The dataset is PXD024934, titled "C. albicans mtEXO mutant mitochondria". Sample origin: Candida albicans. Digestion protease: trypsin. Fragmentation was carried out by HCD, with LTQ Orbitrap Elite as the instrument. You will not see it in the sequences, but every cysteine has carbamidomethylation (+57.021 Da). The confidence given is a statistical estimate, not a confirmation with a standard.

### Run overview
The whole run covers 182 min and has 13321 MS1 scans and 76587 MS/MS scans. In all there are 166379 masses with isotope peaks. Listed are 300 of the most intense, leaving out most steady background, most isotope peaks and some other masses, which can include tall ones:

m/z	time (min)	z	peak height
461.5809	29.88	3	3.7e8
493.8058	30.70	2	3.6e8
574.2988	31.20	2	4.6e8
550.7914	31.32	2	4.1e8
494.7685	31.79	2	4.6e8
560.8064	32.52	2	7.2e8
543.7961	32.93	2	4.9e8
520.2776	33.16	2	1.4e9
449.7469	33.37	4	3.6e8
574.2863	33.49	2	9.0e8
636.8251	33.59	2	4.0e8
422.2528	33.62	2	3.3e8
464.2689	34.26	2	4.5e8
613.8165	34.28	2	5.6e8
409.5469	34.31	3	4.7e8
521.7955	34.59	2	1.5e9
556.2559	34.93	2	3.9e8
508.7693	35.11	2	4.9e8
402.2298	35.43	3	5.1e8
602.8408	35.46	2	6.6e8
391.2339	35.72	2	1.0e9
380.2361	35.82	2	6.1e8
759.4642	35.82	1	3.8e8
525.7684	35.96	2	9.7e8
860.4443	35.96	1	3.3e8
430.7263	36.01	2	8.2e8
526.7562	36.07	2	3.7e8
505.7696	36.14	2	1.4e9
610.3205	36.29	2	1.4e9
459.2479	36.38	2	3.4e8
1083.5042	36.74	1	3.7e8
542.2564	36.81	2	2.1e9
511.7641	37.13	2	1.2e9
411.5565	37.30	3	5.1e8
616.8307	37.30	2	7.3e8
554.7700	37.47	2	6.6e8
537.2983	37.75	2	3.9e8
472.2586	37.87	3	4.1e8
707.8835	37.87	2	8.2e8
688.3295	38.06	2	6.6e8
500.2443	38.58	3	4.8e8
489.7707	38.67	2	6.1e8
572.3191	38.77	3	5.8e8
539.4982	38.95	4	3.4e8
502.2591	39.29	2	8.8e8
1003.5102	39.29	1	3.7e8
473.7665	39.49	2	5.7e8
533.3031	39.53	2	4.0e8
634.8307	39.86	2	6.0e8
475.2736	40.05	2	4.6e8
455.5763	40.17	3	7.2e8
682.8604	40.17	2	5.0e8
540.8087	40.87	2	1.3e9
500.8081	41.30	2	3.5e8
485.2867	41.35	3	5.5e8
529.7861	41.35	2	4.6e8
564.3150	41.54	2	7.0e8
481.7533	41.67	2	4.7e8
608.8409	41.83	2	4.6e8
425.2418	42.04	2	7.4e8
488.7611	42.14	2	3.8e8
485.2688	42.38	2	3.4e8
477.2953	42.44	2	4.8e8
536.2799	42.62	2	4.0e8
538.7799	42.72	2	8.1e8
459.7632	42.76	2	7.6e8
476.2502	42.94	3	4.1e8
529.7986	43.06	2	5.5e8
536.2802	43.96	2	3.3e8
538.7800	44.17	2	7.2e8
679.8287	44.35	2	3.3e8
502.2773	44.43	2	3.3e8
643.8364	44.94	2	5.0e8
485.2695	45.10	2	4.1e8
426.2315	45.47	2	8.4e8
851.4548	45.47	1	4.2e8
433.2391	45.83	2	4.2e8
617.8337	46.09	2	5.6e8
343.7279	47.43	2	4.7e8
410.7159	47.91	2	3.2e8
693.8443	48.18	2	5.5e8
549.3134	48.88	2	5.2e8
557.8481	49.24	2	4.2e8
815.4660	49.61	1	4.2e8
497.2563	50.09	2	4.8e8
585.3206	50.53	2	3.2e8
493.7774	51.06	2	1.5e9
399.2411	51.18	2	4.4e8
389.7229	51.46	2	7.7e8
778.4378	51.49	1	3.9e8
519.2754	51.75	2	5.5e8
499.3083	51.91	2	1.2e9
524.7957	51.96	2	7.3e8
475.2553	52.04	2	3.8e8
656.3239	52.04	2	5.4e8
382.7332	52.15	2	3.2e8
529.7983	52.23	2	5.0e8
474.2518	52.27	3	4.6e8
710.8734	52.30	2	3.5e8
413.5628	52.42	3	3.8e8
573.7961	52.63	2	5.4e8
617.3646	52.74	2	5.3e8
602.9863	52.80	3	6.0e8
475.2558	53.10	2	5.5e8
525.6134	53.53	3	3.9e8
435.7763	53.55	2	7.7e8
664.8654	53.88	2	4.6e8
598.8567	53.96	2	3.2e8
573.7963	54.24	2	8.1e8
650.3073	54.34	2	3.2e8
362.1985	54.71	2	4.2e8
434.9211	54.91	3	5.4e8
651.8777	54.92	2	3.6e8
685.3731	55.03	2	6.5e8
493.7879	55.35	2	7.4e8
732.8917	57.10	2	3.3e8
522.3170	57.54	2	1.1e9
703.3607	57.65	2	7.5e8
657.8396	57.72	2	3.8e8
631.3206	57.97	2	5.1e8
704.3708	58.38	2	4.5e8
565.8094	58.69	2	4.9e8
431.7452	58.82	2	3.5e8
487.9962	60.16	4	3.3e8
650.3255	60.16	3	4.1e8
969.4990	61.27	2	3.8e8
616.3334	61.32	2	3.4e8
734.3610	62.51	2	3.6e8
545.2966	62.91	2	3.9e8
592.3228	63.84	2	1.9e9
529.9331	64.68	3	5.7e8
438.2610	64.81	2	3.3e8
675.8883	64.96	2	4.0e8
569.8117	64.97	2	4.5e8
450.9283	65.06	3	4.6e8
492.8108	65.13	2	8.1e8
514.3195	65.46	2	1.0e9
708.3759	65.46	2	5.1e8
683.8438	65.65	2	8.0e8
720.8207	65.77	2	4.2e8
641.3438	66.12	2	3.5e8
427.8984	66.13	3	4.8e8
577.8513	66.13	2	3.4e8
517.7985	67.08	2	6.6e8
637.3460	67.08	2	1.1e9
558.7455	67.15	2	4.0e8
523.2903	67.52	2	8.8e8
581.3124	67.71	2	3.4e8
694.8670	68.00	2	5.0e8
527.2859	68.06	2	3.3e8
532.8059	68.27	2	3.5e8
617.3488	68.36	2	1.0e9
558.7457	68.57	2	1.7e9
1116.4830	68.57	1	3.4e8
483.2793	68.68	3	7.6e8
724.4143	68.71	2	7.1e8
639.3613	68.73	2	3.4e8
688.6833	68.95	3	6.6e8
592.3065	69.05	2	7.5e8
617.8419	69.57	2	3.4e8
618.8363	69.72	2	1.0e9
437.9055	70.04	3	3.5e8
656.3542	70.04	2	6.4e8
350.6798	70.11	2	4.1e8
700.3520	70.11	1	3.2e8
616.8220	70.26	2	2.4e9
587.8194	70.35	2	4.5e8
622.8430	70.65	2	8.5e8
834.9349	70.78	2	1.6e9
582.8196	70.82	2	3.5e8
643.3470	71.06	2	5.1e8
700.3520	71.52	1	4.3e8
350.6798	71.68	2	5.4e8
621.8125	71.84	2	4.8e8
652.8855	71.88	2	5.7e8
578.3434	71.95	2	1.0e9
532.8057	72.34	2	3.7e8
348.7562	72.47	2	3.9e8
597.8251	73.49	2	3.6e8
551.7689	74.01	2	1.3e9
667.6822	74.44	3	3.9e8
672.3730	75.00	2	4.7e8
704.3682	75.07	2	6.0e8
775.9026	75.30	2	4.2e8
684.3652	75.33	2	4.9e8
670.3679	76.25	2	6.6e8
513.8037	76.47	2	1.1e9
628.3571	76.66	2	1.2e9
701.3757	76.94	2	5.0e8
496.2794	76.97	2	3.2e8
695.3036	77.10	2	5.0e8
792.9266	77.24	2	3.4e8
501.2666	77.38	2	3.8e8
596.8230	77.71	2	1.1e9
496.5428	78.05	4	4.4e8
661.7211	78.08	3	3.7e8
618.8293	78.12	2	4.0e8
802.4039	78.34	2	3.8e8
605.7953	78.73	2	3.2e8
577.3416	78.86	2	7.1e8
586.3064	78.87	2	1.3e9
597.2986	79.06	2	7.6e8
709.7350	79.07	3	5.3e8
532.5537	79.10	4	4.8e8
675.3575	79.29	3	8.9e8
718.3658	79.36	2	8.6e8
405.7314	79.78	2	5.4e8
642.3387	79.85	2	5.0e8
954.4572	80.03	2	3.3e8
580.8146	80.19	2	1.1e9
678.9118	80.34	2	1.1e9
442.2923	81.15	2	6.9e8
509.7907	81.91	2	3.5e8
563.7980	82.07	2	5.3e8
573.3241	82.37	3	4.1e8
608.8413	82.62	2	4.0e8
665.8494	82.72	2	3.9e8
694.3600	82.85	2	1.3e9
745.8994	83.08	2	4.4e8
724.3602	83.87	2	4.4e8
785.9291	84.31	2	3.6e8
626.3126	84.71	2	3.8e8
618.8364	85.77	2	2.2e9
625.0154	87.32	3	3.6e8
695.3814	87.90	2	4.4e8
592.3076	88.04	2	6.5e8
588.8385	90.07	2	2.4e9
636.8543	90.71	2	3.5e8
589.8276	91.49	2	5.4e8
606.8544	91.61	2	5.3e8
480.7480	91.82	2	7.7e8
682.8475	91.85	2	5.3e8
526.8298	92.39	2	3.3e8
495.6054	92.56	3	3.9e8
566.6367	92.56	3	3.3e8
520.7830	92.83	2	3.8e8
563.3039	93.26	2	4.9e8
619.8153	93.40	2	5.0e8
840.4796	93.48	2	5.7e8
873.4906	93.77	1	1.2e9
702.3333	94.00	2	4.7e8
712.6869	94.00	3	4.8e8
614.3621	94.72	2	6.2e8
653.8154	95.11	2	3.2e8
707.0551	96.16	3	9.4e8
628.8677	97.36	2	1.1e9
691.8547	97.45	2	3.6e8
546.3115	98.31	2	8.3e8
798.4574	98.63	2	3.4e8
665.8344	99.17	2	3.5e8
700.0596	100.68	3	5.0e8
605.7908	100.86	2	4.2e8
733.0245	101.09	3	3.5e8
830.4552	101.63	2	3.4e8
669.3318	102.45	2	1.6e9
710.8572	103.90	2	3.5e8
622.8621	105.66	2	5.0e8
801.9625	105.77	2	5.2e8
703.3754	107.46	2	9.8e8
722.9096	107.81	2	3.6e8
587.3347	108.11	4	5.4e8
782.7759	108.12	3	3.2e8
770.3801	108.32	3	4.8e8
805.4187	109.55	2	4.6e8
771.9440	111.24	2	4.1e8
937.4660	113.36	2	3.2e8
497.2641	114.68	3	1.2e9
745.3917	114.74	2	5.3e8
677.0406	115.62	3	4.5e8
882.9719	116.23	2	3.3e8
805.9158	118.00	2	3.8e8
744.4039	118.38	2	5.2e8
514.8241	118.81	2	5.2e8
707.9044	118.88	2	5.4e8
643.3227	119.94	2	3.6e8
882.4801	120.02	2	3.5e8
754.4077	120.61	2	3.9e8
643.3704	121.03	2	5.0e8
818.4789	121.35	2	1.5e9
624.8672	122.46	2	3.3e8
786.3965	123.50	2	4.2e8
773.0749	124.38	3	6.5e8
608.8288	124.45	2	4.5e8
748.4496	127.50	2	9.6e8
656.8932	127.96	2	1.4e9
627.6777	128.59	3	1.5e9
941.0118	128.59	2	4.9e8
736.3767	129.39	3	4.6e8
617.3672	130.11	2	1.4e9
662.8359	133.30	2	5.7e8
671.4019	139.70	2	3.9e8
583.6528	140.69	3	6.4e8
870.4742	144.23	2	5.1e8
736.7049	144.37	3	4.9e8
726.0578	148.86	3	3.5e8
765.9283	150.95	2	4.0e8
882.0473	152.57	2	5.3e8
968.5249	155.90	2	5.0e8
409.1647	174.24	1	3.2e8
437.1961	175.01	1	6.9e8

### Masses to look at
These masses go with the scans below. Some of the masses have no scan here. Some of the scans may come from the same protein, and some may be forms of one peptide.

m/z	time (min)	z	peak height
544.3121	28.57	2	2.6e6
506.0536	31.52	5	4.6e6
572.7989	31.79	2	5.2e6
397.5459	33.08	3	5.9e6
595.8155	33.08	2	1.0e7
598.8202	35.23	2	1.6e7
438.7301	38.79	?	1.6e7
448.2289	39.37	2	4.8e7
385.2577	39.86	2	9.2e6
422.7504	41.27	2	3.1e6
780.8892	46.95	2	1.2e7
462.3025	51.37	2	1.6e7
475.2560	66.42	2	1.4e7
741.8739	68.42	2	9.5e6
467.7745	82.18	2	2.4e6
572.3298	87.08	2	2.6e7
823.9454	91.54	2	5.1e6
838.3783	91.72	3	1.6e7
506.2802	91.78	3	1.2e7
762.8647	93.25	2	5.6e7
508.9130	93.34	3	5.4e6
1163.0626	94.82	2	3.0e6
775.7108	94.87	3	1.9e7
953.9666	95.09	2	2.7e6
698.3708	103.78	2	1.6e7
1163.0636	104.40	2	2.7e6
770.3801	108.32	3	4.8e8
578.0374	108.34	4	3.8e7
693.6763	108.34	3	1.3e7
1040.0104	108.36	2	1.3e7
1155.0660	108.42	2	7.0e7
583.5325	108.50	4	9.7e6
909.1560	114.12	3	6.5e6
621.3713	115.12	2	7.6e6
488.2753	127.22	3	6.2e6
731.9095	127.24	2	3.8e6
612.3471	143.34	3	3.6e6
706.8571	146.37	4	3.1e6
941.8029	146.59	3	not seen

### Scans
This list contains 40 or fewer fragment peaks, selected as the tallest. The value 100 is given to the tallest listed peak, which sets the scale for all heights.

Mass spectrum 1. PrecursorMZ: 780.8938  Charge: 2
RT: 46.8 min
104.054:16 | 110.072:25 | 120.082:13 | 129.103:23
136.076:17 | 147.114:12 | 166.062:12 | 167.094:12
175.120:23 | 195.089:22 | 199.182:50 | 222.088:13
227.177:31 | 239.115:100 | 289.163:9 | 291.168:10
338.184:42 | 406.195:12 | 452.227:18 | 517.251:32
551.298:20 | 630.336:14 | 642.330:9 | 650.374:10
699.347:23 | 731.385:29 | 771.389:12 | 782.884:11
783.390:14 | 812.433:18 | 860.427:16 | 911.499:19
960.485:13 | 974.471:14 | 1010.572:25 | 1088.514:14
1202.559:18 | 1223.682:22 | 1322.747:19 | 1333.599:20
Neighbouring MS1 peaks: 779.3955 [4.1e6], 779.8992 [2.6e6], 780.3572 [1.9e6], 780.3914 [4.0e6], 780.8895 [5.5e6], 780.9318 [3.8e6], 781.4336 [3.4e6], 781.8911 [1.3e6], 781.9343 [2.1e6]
Top candidate: LIMNNNETINNNR at M+1
How sure: 90%
Peak annotations:
a_2 199.182
y_4 517.251
b_2 227.177
y_6 731.385
y_1 175.120
y_11 1333.599
y_10 1202.559
y_7 860.427
Imm-M 104.054
y_5 630.336
y_8 974.471
y_9 1088.514
prec-18^2+ 771.389
y_2 289.163

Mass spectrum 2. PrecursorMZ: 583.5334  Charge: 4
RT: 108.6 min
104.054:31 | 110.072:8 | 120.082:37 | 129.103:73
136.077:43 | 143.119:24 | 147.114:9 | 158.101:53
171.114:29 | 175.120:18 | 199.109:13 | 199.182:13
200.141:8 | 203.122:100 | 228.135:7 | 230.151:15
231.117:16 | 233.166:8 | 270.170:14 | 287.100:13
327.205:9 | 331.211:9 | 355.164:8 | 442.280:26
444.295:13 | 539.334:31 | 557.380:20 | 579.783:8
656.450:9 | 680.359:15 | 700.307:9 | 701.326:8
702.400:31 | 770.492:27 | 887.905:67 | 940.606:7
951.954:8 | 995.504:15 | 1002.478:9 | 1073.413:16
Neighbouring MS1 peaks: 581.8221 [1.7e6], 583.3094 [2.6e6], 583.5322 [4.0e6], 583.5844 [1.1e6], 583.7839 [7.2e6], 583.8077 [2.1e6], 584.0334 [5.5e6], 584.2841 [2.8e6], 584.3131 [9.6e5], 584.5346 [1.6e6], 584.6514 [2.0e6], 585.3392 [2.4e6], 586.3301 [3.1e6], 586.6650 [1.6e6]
Top candidate: MVPTKPMCVEAFTDYPPLGR plus a sodium ion in place of a proton (+21.982 Da), site not determined
How sure: 40%
Peak annotations:
a_2 203.122
y_15^2+ 887.905
Imm-Y 136.077
Imm-F 120.082
y_6 702.400
Imm-M 104.054
y_5 539.334
int LG 171.114
y_4 442.280
int LG-28 143.119
y_1 175.120
b_2 231.117
int TK 230.151
y_5^2+ 270.170
int PT 199.109
int PTK 327.205
y_17^2+ 1002.478
y_16^2+ 951.954

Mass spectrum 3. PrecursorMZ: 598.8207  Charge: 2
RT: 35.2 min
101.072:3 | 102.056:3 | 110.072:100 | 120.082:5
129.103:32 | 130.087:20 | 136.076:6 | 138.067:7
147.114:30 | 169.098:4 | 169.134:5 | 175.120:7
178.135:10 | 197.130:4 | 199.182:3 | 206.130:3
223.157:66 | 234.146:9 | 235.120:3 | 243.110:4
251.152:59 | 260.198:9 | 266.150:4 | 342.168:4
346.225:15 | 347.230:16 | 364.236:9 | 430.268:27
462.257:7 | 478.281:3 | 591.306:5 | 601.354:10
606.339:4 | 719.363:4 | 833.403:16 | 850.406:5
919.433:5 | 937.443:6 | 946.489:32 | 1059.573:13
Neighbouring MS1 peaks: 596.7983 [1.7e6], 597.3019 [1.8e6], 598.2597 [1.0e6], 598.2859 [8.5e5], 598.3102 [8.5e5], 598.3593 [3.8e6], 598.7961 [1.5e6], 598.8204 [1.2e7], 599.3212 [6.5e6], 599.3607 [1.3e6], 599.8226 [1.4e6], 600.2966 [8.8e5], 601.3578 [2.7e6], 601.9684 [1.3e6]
Top candidate: HLINQEDSLK
How sure: 99%
Peak annotations:
Imm-H 110.072
a_2 223.157
b_2 251.152
y_8 946.489
y_1-18 129.103
y_1 147.114
y_1-17 130.087
y_3 347.230
y_7 833.403
b_3-18 346.225
y_9 1059.573
y_2 260.198
b_3 364.236
y_4 462.257
b_8 937.443
b_7 850.406
y_5 591.306
b_8-18 919.433
y_6 719.363
b_5 606.339
int NQ 243.110
Imm-Q 101.072
Imm-E 102.056
b_4 478.281

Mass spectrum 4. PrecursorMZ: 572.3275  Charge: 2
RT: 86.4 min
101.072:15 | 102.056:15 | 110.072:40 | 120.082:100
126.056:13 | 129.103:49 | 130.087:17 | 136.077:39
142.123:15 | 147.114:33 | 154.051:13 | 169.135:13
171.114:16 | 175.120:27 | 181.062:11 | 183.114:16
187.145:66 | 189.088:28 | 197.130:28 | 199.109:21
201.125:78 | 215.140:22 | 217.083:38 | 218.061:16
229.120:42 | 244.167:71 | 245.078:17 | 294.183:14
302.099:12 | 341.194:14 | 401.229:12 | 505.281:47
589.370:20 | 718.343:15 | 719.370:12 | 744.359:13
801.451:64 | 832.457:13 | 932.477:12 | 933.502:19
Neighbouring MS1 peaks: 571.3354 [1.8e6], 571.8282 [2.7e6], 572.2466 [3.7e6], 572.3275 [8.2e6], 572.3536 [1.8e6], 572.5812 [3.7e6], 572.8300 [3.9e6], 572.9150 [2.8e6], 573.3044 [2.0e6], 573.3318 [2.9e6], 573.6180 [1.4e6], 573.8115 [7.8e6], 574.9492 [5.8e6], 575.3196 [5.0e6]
Top candidate: IPTIVDPNFK
How sure: 99%
Peak annotations:
Imm-F 120.082
y_1-18 129.103
y_4 505.281
y_1 147.114
y_8 933.502
y_1-17 130.087
y_2 294.183
y_7 832.457
y_6 719.370

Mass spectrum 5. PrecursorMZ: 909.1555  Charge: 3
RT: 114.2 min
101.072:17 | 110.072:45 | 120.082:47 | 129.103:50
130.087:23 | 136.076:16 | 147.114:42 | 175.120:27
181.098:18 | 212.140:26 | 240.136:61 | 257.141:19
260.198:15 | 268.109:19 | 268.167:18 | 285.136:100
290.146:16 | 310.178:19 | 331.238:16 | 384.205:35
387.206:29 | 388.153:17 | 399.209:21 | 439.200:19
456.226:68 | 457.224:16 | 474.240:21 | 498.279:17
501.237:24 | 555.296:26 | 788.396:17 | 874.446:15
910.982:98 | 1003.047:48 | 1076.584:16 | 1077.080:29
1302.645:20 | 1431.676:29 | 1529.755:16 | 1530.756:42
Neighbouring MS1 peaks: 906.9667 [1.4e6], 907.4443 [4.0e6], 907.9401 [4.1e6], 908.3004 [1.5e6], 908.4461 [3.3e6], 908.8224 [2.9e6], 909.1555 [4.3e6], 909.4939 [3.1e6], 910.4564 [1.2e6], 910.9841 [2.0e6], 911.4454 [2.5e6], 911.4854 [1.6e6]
Top candidate: SSIINSTAAVLAASTCTTITAPFDAIK at M+1
How sure: 30%
Peak annotations:
y_1-18 129.103
Imm-F 120.082
y_1 147.114
b_16-17 1530.756
y_1-17 130.087
b_16-18 1529.755
y_3 331.238
y_10 1076.584
y_2 260.198

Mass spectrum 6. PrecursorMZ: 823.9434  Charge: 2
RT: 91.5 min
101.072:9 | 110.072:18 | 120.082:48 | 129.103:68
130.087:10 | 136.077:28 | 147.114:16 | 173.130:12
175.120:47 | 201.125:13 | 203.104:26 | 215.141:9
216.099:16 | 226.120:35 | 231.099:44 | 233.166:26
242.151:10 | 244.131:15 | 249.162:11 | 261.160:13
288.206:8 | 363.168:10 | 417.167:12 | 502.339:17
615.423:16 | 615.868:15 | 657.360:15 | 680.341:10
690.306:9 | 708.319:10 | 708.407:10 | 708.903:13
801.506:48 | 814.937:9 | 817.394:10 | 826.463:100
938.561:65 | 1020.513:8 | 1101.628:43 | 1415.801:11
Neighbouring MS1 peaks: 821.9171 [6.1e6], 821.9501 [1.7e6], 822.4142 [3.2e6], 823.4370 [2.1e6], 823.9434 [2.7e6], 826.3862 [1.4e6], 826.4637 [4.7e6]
Top candidate: TEADKYHWLTIIR at M+1
How sure: 99%
Peak annotations:
y_7 938.561
y_6 801.506
y_1 175.120
b_2 231.099
y_8 1101.628
Imm-Y 136.077
a_2 203.104
Imm-H 110.072
y_4 502.339
y_5 615.423
int DK 244.131
y_11^2+ isotope 708.903
b_4 417.167
y_11 1415.801
y_11^2+ 708.407
b_6 708.319
b_6-18 690.306
int LT 215.141
prec-17^2+ 814.937
y_2 288.206

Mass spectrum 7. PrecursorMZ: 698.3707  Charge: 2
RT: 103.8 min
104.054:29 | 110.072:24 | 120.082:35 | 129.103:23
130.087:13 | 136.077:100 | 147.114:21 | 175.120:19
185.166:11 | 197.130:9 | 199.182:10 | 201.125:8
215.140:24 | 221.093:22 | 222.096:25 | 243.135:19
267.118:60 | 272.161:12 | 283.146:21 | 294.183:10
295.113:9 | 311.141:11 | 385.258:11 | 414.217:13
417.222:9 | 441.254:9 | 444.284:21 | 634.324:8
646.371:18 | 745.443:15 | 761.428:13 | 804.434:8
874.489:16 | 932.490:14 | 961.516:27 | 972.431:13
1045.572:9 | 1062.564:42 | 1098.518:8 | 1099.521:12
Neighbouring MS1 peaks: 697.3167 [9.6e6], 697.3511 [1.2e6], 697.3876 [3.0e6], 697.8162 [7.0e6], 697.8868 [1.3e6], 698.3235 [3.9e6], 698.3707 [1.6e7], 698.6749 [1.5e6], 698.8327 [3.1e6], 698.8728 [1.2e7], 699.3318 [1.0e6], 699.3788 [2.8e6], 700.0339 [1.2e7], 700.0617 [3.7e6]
Top candidate: YGITSEVFNPIR
How sure: 99%
Peak annotations:
Imm-Y 136.077
y_9 1062.564
Imm-F 120.082
y_8 961.516
int IT 215.140
b_2 221.093
y_1 175.120
y_5 646.371
y_7 874.489
y_6 745.443
int GIT 272.161
y_3 385.258
int IT-18 197.130

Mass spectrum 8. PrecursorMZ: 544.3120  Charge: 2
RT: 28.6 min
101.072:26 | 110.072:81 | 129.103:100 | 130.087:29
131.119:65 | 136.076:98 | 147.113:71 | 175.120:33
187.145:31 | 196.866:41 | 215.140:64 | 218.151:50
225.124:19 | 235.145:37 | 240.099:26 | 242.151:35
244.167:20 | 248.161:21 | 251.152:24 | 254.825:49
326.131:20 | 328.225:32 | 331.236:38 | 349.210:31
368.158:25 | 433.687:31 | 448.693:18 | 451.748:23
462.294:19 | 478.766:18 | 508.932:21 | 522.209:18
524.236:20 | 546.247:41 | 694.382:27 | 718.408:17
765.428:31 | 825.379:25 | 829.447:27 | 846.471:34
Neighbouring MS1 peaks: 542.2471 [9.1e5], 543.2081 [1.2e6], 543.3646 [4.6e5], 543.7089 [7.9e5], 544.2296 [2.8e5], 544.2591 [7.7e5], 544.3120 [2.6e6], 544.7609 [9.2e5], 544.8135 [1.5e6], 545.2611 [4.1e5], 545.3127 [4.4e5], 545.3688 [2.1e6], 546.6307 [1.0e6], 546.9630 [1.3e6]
Top candidate: LQQQQLTTK
How sure: 99%
Peak annotations:
y_1-18 129.103
y_1 147.113
b_2 242.151
y_7 846.471
y_3 349.210
y_1-17 130.087
y_7-17 829.447
Imm-Q 101.072
y_2 248.161
y_4 462.294
b_2-17 225.124
y_8-18^2+ 478.766
y_6 718.408

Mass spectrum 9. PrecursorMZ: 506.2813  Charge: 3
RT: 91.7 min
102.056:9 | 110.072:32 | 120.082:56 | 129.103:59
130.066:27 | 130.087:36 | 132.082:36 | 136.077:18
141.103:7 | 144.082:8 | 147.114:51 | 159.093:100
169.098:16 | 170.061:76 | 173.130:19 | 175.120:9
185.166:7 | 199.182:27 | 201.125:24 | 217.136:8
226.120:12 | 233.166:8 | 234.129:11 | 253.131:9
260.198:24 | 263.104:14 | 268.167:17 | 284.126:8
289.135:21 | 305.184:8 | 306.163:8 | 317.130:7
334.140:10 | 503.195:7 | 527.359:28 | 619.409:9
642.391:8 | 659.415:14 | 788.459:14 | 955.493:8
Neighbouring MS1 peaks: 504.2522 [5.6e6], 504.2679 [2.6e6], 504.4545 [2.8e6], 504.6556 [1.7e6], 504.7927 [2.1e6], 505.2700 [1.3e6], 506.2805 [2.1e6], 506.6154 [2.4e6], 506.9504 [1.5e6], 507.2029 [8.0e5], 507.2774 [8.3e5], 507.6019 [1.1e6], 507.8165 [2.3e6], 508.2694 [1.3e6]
Top candidate: WFDALNKDPAVIK
How sure: 90%
Peak annotations:
Imm-W 159.093
y_1-18 129.103
Imm-F 120.082
y_1 147.114
y_1-17 130.087
y_5 527.359
y_2 260.198
int PAV 268.167
int FDA 334.140
y_6 642.391
a_2 306.163
int DPA 284.126

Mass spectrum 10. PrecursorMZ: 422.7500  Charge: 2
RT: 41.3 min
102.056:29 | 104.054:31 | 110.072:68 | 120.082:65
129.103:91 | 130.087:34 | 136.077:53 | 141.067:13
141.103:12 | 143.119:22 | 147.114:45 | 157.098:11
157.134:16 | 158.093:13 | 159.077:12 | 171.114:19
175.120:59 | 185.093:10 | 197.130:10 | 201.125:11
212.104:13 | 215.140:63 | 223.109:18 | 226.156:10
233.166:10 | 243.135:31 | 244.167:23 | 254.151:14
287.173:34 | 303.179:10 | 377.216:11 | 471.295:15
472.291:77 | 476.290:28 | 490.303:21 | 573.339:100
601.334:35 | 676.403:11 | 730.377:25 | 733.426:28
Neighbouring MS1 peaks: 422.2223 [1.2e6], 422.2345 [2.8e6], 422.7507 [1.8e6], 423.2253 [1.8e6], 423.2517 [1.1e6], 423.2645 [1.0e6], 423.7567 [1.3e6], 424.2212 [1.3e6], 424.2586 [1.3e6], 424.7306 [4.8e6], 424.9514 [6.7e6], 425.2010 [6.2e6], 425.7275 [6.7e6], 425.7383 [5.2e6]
Top candidate: GTLPSTLR
How sure: 80%
Peak annotations:
y_5 573.339
y_1 175.120
y_5^2+ 287.173
y_4 476.290
a_3 244.167
b_3-18 254.151
b_2-18 141.067
y_1-17 158.093
b_2 159.077

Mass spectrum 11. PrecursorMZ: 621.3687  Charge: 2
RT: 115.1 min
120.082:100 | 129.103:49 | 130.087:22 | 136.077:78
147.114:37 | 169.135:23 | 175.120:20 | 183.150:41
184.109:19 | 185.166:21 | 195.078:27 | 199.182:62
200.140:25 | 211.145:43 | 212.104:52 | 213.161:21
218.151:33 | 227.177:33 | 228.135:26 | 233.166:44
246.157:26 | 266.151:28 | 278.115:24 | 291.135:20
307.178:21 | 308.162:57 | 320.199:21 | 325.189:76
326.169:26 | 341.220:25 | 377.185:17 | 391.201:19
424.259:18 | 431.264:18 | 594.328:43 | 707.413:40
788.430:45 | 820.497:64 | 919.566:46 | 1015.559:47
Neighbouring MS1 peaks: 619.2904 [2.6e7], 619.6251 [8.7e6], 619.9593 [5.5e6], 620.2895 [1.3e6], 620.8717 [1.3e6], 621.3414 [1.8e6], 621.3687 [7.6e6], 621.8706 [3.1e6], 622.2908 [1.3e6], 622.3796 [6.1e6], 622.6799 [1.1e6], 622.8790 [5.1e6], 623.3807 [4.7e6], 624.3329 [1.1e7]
Top candidate: IINLSELVNAR
How sure: 99%
Peak annotations:
a_2 199.182
y_9 1015.559
y_7 788.430
b_2 227.177
y_2 246.157
b_3 341.220
y_1 175.120

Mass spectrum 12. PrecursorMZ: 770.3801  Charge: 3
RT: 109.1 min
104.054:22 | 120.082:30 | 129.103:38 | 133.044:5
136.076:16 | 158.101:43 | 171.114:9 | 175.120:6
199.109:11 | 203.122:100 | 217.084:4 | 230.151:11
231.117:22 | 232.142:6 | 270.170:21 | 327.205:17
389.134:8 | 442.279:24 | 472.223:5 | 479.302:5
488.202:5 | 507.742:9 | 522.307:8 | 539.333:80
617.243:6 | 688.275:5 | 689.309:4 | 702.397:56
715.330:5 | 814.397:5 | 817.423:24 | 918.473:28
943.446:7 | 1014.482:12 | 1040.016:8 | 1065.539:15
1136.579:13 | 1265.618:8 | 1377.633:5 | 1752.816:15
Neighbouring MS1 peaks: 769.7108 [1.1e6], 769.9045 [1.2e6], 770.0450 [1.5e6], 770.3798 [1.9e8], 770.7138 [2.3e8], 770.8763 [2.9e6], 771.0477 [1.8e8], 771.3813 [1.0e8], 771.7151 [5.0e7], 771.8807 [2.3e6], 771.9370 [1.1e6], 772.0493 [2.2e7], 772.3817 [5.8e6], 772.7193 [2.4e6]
Top candidate: MVPTKPMCVEAFTDYPPLGR
How sure: 99%
Peak annotations:
a_2 203.122
y_5 539.333
y_6 702.397
Imm-F 120.082
y_8 918.473
y_4 442.279
y_7 817.423
Imm-M 104.054
b_2 231.117
y_5^2+ 270.170
int PTK 327.205
Imm-Y 136.076
y_9 1065.539
y_15 1752.816
y_10 1136.579
int TK 230.151
int PT 199.109
int LG 171.114
y_5-17 522.307
int PMC 389.134
y_18^2+ 1040.016
y_11 1265.618
y_1 175.120
y_2 232.142
int PMCVE 617.243
int PTKPMC 715.330
int PMCV 488.202
Imm-C(cam) 133.044
int TD 217.084

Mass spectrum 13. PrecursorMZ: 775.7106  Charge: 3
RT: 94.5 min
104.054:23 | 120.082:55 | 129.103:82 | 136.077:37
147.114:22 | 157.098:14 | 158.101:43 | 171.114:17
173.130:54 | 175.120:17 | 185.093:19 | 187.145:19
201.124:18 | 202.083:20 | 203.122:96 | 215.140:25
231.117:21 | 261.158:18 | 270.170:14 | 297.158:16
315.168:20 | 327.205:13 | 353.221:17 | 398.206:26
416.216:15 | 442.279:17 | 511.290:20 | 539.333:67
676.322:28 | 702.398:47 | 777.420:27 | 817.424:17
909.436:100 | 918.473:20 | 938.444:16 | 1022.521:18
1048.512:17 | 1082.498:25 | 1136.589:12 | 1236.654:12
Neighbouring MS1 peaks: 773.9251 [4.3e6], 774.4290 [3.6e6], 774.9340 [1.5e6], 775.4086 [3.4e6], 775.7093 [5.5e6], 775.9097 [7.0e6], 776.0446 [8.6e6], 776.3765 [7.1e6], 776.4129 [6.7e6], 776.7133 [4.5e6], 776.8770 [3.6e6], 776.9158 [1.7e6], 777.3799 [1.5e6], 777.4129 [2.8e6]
Compared with scan 12, this peptide measures about 15.99 Da heavier. The peaks in common include scan 12's y_1, y_4, y_5, y_5^2+, y_6, y_7, y_8 and y_10.
Top candidate: MVPTKPM(ox)CVEAFTDYPPLGR
How sure: 85%
Peak annotations:
a_2 203.122
y_5 539.333
Imm-F 120.082
y_6 702.398
Imm-Y 136.077
Imm-M 104.054
b_2 231.117
y_8 918.473
y_4 442.279
y_9-17 1048.512
y_1 175.120
y_7 817.424
y_5^2+ 270.170
int PTK 327.205
y_10 1136.589
Probable second peptide in the scan: NSITLIPSENFTSK [z=2] - y_1 147.114, b_2 202.083, b_3 315.168, b_4 416.216, y_8 909.436, y_9 1022.521, y_11 1236.654

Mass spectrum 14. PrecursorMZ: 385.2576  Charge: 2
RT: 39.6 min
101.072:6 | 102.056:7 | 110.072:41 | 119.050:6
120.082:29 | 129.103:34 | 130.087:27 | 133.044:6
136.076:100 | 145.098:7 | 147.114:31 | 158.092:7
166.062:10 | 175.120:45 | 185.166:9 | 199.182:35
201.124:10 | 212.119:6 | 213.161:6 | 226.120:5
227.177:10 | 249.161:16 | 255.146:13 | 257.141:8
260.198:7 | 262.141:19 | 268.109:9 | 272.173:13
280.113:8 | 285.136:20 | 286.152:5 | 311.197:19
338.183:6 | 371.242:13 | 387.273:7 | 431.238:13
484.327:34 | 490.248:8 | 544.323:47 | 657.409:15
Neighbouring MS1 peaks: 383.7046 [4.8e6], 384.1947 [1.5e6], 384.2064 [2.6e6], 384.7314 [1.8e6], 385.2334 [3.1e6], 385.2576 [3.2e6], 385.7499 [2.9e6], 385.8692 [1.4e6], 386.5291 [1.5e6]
Top candidate: no confident match

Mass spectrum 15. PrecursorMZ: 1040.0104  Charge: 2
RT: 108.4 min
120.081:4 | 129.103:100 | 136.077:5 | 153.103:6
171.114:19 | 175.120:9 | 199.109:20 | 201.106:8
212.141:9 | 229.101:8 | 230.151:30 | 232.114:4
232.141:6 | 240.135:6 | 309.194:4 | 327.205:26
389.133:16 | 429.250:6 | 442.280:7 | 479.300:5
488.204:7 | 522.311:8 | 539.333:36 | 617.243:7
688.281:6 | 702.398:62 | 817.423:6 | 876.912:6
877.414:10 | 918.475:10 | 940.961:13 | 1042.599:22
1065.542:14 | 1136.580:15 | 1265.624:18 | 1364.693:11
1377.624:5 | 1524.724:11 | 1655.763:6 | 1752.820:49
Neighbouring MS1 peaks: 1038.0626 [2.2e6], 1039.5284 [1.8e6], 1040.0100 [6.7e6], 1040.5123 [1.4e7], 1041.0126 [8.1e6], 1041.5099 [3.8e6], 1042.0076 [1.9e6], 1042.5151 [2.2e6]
Relative to scan 12, this peptide measures about 230.11 Da lighter. Shared peaks include scan 12's y_5, y_6, y_7, y_8, y_9, y_10, y_11 and y_15.
Top candidate: PTKPMCVEAFTDYPPLGR
How sure: 99%
Peak annotations:
y_6 702.398
y_15 1752.820
y_5 539.333
int TK 230.151
b_3 327.205
b_2 199.109
a_2 171.114
y_11 1265.624
int PMC 389.133
y_10 1136.580
y_9 1065.542
y_16^2+ 940.961
y_12 1364.693
y_13 1524.724
y_8 918.475
y_15^2+ isotope 877.414
int TK-18 212.141
y_1 175.120
y_5-17 522.311
int PM 229.101
int PM-28 201.106
int PMCV 488.204
y_4 442.280
int PMCVE 617.243
y_14 1655.763
y_2 232.141
int PMCVEA 688.281
y_7 817.423
y_15^2+ 876.912
b_12 1377.624
Imm-Y 136.077
b_3-18 309.194
Imm-F 120.081

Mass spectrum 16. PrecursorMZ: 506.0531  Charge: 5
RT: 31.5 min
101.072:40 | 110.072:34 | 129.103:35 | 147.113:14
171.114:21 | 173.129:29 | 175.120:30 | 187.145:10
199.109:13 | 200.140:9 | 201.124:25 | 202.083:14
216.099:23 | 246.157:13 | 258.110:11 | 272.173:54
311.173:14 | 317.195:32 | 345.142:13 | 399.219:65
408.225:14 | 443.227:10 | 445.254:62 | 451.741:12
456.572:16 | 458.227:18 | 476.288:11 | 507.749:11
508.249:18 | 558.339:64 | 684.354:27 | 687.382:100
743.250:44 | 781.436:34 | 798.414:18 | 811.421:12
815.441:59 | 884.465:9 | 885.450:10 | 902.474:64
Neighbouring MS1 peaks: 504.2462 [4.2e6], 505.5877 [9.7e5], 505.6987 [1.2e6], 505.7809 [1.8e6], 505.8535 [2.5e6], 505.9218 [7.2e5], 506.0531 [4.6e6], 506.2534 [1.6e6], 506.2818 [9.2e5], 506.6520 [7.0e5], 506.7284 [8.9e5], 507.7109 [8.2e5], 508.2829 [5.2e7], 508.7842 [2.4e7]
Top candidate: no confident match

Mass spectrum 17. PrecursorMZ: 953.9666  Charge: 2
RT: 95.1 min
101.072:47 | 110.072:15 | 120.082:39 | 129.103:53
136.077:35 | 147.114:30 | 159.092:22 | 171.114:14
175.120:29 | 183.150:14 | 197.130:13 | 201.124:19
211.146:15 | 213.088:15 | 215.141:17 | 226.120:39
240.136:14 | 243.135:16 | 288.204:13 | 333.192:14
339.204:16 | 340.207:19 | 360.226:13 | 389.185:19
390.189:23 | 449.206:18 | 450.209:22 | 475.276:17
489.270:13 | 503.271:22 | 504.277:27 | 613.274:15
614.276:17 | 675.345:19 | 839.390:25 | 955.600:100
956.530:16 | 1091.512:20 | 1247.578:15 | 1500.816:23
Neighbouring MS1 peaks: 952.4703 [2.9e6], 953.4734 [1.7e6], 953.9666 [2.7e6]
Top candidate: CDLNLIIQGNNENNFK at M+1
How sure: 25%
Lower-ranked matches: CHPDKNPHPRSSEAFK [20%]
Peak annotations (best match):
y_1-18 129.103
Imm-Q 101.072
Imm-F 120.082
y_1 147.114

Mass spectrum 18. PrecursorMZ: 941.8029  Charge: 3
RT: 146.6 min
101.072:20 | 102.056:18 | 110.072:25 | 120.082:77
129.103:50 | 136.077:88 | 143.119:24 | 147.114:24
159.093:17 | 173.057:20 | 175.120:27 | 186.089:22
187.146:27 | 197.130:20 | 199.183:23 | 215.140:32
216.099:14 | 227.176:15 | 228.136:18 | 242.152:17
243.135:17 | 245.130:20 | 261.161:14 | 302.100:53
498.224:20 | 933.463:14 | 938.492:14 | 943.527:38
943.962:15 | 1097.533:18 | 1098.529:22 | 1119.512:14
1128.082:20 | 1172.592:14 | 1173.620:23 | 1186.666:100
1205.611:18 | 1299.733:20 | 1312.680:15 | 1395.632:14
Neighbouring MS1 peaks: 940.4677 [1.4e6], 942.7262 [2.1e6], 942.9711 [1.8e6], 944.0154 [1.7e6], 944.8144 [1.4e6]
Top candidate: DGEITISQTGAILQYLADNYDKEHK at M+1
How sure: 90%
Peak annotations:
Imm-Y 136.077
b_3 302.100
y_1-18 129.103
Imm-H 110.072
y_1 147.114
Imm-Q 101.072
b_2 173.057
b_5-18 498.224
Imm-E 102.056
int GAI 242.152
y_9 1119.512

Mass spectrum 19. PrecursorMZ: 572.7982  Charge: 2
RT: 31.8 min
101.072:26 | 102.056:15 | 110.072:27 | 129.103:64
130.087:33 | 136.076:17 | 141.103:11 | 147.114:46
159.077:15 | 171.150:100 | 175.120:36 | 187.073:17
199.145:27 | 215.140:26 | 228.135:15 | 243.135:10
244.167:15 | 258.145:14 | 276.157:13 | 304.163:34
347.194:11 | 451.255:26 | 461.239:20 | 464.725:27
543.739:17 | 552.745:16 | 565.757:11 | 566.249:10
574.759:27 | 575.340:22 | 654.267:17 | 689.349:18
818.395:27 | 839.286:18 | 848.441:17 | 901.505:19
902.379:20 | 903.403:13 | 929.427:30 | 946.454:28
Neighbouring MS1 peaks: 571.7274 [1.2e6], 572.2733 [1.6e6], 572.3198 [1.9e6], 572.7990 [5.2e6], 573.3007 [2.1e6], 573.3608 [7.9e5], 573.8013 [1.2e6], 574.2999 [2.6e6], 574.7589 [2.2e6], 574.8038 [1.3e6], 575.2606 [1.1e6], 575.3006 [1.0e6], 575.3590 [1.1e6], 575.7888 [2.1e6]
Top candidate: VVQEDLNAEK
How sure: 99%
Peak annotations:
a_2 171.150
y_1-18 129.103
y_1 147.114
y_1-17 130.087
y_8-17 929.427
y_8 946.454
b_2 199.145
y_8-18^2+ 464.725
y_7 818.395
Imm-Q 101.072
y_4 461.239
y_6 689.349
int VQ 228.135
Imm-E 102.056
y_2-18 258.145
y_2 276.157
y_3 347.194

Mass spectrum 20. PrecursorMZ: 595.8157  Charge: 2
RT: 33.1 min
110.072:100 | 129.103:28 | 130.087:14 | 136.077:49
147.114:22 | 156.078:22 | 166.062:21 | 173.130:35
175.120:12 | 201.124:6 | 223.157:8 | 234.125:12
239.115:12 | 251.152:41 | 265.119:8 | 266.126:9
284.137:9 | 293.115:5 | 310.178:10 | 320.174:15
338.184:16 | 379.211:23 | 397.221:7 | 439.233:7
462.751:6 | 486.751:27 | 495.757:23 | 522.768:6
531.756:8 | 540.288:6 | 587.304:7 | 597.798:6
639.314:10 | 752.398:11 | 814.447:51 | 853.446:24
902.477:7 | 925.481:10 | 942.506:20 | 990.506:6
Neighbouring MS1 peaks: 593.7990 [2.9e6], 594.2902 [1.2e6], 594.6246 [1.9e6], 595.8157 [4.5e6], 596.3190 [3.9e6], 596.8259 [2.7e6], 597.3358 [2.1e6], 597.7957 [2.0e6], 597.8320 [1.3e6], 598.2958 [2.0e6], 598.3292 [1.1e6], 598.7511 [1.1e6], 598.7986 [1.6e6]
Top candidate: SIHTLTNNYK
How sure: 99%
Peak annotations:
Imm-H 110.072
Imm-Y 136.077
int IH 251.152
a_2 173.130
y_1-18 129.103
y_8-18^2+ 486.751
y_7 853.446
y_8^2+ 495.757
y_1 147.114
b_3 338.184
b_3-18 320.174
y_1-17 130.087
int HT 239.115
y_6 752.398
y_2 310.178
y_5 639.314
int IH-28 223.157
prec-17^2+ 587.304
b_4 439.233
b_2 201.124
y_8 990.506

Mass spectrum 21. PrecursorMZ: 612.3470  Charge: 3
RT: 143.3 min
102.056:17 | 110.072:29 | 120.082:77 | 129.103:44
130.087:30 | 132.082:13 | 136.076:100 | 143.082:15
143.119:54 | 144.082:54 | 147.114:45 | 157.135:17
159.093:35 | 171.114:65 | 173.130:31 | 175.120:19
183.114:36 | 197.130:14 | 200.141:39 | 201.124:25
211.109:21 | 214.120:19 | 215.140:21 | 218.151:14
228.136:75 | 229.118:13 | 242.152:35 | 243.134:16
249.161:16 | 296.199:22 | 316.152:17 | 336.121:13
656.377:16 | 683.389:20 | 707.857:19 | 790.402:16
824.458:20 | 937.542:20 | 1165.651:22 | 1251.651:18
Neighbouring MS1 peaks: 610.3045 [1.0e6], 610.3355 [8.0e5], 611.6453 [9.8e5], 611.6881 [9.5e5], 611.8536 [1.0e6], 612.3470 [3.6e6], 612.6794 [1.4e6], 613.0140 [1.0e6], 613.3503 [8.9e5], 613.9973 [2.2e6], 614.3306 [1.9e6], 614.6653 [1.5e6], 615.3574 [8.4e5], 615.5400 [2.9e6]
Top candidate: LNIESIDLLDKFSSLK
How sure: 90%
Peak annotations:
Imm-F 120.082
b_2 228.136
y_1 147.114
y_1-18 129.103
a_2 200.141
y_1-17 130.087
y_10 1165.651
b_2-17 211.109
y_12^2+ 683.389
y_8 937.542
y_7 824.458
Imm-E 102.056
int SID 316.152

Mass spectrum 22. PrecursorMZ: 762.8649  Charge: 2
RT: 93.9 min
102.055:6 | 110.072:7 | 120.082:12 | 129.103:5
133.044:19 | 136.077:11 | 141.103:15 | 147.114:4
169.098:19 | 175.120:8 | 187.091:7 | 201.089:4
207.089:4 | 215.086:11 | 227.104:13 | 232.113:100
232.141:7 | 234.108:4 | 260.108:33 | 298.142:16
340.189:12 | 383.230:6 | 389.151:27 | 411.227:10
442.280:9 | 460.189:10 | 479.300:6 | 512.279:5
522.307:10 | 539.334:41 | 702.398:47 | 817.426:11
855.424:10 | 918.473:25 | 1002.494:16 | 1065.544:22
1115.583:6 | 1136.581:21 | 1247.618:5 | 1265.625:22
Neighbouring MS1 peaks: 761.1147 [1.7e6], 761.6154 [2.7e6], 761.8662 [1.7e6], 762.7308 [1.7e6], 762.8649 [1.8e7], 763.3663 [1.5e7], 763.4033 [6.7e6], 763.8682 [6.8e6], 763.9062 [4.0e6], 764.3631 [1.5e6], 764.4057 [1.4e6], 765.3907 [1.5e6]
Relative to scan 15, the neutral mass is about 554.29 Da lighter. Recurring here: that scan's y_4, y_5, y_6, y_7, y_8, y_9, y_10 and y_11.
Top candidate: CVEAFTDYPPLGR
How sure: 99%
Peak annotations:
a_2 232.113
y_6 702.398
y_5 539.334
b_2 260.108
b_3 389.151
y_8 918.473
y_11 1265.625
y_9 1065.544
y_10 1136.581
a_1 133.044
Imm-F 120.082
Imm-Y 136.077
y_7 817.426
b_4 460.189
y_5-17 522.307
y_4 442.280
y_1 175.120
y_2 232.141
Imm-E 102.055
y_11-18 1247.618
int EA 201.089

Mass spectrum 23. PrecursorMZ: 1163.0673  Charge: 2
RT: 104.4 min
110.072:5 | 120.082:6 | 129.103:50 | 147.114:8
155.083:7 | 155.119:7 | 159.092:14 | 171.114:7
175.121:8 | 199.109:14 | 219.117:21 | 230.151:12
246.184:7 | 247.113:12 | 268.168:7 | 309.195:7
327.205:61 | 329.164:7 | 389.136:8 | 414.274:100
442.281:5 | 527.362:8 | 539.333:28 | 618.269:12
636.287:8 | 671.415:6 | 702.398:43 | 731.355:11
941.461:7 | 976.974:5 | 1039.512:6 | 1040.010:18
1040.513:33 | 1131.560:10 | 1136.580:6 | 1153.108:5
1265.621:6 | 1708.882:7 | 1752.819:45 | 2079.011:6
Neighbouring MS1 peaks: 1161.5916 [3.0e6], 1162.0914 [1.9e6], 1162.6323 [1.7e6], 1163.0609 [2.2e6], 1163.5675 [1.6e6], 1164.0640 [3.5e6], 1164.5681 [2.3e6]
The same neutral mass as scan 13, at another charge, but 10 min later. A modification may sit on another residue here, which would move the fragments between the two sites. Shared peaks include scan 13's y_1, y_4, y_5, y_6 and y_10.
Top candidate: M(ox)VPTKPMCVEAFTDYPPLGR
How sure: 90%
Peak annotations:
int PTK 327.205
y_15 1752.819
y_6 702.398
y_18^2+ isotope 1040.513
y_5 539.333
a_2 219.117
y_18^2+ 1040.010
b_2 247.113
y_1 175.121
int PMC 389.136
int PLG 268.168
int PTK-18 309.195
y_18 2079.011
y_11 1265.621
Imm-F 120.082
y_10 1136.580
y_4 442.281

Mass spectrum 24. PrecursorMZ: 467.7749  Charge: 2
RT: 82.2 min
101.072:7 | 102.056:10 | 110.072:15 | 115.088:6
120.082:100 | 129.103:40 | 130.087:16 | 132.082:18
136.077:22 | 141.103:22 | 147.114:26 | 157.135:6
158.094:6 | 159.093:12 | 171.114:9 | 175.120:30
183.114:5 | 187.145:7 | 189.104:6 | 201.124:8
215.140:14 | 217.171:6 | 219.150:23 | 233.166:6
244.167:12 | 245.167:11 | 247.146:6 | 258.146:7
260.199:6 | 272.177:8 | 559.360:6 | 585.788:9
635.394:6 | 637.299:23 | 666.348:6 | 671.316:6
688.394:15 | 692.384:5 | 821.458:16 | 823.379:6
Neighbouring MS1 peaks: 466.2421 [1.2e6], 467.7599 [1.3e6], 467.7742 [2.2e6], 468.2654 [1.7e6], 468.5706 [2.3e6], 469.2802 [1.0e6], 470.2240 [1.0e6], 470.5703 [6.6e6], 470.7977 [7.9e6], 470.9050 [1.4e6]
Top candidate: IGESLIFR
How sure: 95%
Peak annotations:
Imm-F 120.082
y_1 175.120
y_7 821.458
Imm-E 102.056
b_2 171.114
y_1-17 158.094
y_5 635.394

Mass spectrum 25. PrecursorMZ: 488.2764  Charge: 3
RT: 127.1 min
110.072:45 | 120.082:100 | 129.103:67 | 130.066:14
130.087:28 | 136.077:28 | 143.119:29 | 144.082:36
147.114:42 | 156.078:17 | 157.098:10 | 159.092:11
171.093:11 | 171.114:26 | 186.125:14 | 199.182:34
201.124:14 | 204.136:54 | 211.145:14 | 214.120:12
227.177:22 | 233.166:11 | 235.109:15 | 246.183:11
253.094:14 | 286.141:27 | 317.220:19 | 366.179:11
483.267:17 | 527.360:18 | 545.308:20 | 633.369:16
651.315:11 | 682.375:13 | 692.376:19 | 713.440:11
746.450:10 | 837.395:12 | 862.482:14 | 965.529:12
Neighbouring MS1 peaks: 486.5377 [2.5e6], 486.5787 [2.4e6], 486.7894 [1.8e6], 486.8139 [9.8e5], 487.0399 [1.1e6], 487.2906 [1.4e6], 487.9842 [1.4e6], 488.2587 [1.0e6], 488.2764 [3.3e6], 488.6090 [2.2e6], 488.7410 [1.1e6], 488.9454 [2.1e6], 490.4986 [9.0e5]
Top candidate: VGIDIHDWPLLGK
How sure: 99%
Peak annotations:
a_2 129.103
y_2 204.136
Imm-H 110.072
y_1 147.114
y_1-17 130.087
int GID 286.141
y_3 317.220
y_5 527.360
y_8^2+ 483.267
y_2-18 186.125
y_12^2+ 682.375
y_8 965.529
int DIH 366.179
y_6 713.440
Imm-W 159.092
b_2 157.098

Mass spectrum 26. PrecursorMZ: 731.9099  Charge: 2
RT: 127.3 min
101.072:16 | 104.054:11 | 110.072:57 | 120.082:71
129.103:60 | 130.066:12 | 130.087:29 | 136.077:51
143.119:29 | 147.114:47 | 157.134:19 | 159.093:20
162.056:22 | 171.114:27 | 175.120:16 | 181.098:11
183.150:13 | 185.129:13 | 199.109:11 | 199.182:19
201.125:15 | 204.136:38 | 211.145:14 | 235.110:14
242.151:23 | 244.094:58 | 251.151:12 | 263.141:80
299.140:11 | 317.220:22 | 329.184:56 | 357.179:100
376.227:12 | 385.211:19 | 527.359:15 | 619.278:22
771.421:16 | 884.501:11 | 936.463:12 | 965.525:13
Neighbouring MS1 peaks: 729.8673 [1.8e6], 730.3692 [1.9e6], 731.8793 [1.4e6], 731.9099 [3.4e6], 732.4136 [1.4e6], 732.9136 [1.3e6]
Same neutral mass as scan 25, in a different charge state and at about the same time. Shared peaks include that scan's y_1, y_2, y_3, y_5 and y_8.
Top candidate: VGIDIHDWPLLGK
How sure: 99%
Peak annotations:
a_2 129.103
Imm-H 110.072
y_1 147.114
y_2 204.136
y_1-17 130.087
y_3 317.220
Imm-W 159.093
b_4 385.211
y_5 527.359
y_8 965.525
b_8 936.463

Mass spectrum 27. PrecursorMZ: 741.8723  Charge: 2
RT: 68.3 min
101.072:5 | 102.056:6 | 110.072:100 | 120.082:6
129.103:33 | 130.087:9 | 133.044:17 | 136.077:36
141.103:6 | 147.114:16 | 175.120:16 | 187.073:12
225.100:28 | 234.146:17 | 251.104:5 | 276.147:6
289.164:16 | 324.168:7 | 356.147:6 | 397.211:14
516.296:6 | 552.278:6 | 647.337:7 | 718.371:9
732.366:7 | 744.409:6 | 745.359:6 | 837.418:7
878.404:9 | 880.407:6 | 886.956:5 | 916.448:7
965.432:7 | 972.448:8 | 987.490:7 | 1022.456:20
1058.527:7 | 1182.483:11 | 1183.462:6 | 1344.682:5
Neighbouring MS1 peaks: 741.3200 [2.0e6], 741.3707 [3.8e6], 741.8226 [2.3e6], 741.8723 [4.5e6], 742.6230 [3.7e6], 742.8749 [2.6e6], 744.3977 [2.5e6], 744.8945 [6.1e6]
Top candidate: HSVIDYQEIYSK at M+1
How sure: 99%
Peak annotations:
Imm-H 110.072
Imm-Y 136.077
y_1-18 129.103
b_2 225.100
y_2 234.146
y_1 147.114
y_3 397.211
y_1-17 130.087
b_8 972.448
b_3 324.168
prec-18^2+ 732.366
b_5 552.278
Imm-E 102.056
y_11 1344.682
Imm-Q 101.072
int YS 251.104

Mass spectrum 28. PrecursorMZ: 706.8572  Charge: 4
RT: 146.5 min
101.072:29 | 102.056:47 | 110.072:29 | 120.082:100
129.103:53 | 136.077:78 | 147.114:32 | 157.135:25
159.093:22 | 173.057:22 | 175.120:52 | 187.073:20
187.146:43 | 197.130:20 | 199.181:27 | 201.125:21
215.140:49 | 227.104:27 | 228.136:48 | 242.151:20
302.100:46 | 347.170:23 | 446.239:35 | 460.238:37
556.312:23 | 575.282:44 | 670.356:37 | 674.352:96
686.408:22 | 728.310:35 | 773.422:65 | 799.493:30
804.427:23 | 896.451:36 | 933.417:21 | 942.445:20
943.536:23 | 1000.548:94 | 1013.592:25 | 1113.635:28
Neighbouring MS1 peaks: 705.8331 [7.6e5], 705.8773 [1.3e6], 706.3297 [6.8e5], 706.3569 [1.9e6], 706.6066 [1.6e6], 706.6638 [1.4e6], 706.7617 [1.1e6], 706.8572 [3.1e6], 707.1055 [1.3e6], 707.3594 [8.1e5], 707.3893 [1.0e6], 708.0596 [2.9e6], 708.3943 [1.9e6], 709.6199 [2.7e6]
Top candidate: DGEITISQTGAILQYLADNYDKEHK at M+2
How sure: 25%
Peak annotations:
Imm-Y 136.077
y_1-18 129.103
Imm-E 102.056
b_3 302.100
y_1 147.114
Imm-Q 101.072
Imm-H 110.072
b_2 173.057

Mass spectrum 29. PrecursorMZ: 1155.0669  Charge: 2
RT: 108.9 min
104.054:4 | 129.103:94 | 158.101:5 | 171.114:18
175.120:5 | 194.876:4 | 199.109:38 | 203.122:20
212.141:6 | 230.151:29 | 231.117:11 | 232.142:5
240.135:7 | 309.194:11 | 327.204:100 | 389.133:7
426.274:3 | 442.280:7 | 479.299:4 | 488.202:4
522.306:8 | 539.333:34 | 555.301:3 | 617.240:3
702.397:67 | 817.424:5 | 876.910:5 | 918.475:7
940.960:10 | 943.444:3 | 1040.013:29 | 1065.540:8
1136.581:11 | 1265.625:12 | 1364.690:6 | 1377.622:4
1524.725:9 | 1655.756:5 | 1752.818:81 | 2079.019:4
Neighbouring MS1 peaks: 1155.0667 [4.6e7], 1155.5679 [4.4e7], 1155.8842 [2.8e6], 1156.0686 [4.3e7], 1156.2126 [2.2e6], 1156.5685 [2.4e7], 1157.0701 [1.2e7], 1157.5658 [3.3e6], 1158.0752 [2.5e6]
Same neutral mass as scan 12, in a different charge state and at about the same time. Recurring here: scan 12's y_6, y_7, y_8, y_9, y_10, y_11, y_15 and y_18^2+.
Top candidate: MVPTKPMCVEAFTDYPPLGR
How sure: 99%
Peak annotations:
int PTK 327.204
y_15 1752.818
y_6 702.397
int PT 199.109
y_5 539.333
y_18^2+ 1040.013
int TK 230.151
a_2 203.122
int LG 171.114
y_11 1265.625
int PTK-18 309.194
b_2 231.117
y_10 1136.581
y_16^2+ 940.960
y_13 1524.725
y_9 1065.540
y_5-17 522.306
y_4 442.280
int PMC 389.133
y_8 918.475
y_12 1364.690
int TK-18 212.141
y_14 1655.756
y_15^2+ 876.910
y_1 175.120
y_7 817.424
y_2 232.142
int PMCV 488.202
y_18 2079.019
Imm-M 104.054
int PTKPM 555.301
int VPTK 426.274

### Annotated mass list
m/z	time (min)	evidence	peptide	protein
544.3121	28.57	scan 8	LQQQQLTTK	CAALFM_CR04920WA
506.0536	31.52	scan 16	not assigned	-
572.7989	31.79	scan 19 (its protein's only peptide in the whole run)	VVQEDLNAEK	Ferric-chelate reductase (Q5APC2) (rests on one peptide)
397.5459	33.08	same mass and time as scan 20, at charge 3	SIHTLTNNYK	Uncharacterized protein (A0A1D8PLS7)
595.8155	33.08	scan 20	SIHTLTNNYK	Uncharacterized protein (A0A1D8PLS7)
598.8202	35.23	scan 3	HLINQEDSLK	Amino acid transporter transmembrane domain-containing protein (A0A1D8PKB2)
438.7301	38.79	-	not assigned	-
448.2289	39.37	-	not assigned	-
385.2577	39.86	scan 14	not assigned	-
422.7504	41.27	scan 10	GTLPSTLR (uncertain)	CAALFM_CR04920WA, if the peptide is right
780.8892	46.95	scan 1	LIMNNNETINNNR at M+1	Uncharacterized protein (A0A1D8PLS7)
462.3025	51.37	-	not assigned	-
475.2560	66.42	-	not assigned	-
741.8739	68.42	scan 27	HSVIDYQEIYSK at M+1	Uncharacterized protein (A0A1D8PLS7)
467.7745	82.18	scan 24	IGESLIFR	Amino acid transporter transmembrane domain-containing protein (A0A1D8PKB2)
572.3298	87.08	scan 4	IPTIVDPNFK	GST2
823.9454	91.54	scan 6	TEADKYHWLTIIR at M+1	Uncharacterized protein (A0A1D8PLS7)
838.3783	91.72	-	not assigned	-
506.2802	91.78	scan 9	WFDALNKDPAVIK	GST2
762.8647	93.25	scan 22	CVEAFTDYPPLGR	TEF1
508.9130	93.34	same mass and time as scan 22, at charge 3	CVEAFTDYPPLGR	TEF1
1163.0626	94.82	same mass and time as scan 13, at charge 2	MVPTKPM(ox)CVEAFTDYPPLGR	TEF1
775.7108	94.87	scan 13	MVPTKPM(ox)CVEAFTDYPPLGR	TEF1
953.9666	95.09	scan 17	CDLNLIIQGNNENNFK at M+1 (only a guess)	Uncharacterized protein (A0A1D8PLS7), if the peptide is right
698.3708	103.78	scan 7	YGITSEVFNPIR	Uncharacterized protein (A0A1D8PLS7)
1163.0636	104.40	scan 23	M(ox)VPTKPMCVEAFTDYPPLGR	TEF1
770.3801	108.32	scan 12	MVPTKPMCVEAFTDYPPLGR	TEF1
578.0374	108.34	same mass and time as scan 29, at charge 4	MVPTKPMCVEAFTDYPPLGR	TEF1
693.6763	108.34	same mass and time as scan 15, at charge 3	PTKPMCVEAFTDYPPLGR	TEF1
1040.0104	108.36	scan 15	PTKPMCVEAFTDYPPLGR	TEF1
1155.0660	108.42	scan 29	MVPTKPMCVEAFTDYPPLGR	TEF1
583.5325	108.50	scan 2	MVPTKPMCVEAFTDYPPLGR with a sodium ion in place of a proton (+21.982 Da); the site is not settled (only a guess)	TEF1, if the peptide is right
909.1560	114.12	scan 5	SSIINSTAAVLAASTCTTITAPFDAIK at M+1 (only a guess)	CAALFM_CR04920WA, if the peptide is right
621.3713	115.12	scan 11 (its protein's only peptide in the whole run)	IINLSELVNAR	RBR-type E3 ubiquitin transferase (A0A1D8PFW5) (rests on one peptide)
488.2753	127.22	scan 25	VGIDIHDWPLLGK	GST2
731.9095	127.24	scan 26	VGIDIHDWPLLGK	GST2
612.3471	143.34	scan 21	LNIESIDLLDKFSSLK	Uncharacterized protein (A0A1D8PLS7)
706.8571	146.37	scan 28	DGEITISQTGAILQYLADNYDKEHK at M+2 (only a guess)	GST2, if the peptide is right
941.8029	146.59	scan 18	DGEITISQTGAILQYLADNYDKEHK at M+1	GST2

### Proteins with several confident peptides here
- Scans 1, 6, 7, 20, 21 and 27: 6 peptides of Uncharacterized protein (CAALFM_C403320WA, A0A1D8PLS7). These scans cover residues 116-127, 175-190, 268-279, 281-290, 298-310 and 348-360 of its 371 residues. Scan 17 may belong here too.
- Scans 3 and 24: 2 peptides of Amino acid transporter transmembrane domain-containing protein (CAALFM_C305460WA, A0A1D8PKB2). These scans cover residues 119-128 and 613-620 of its 762 residues.
- Scans 4, 9, 18, 25 and 26: 4 peptides of Gst2p (GST2, Q5AFB4). These scans cover residues 55-89 and 186-211 of its 219 residues. Scan 28 may belong here too.
- Scans 12, 13, 15, 22, 23 and 29: 3 peptides of Elongation factor 1-alpha 1 (TEF1, P0CY35). These scans cover residues 402-421 of its 458 residues. Scan 2 may belong here too.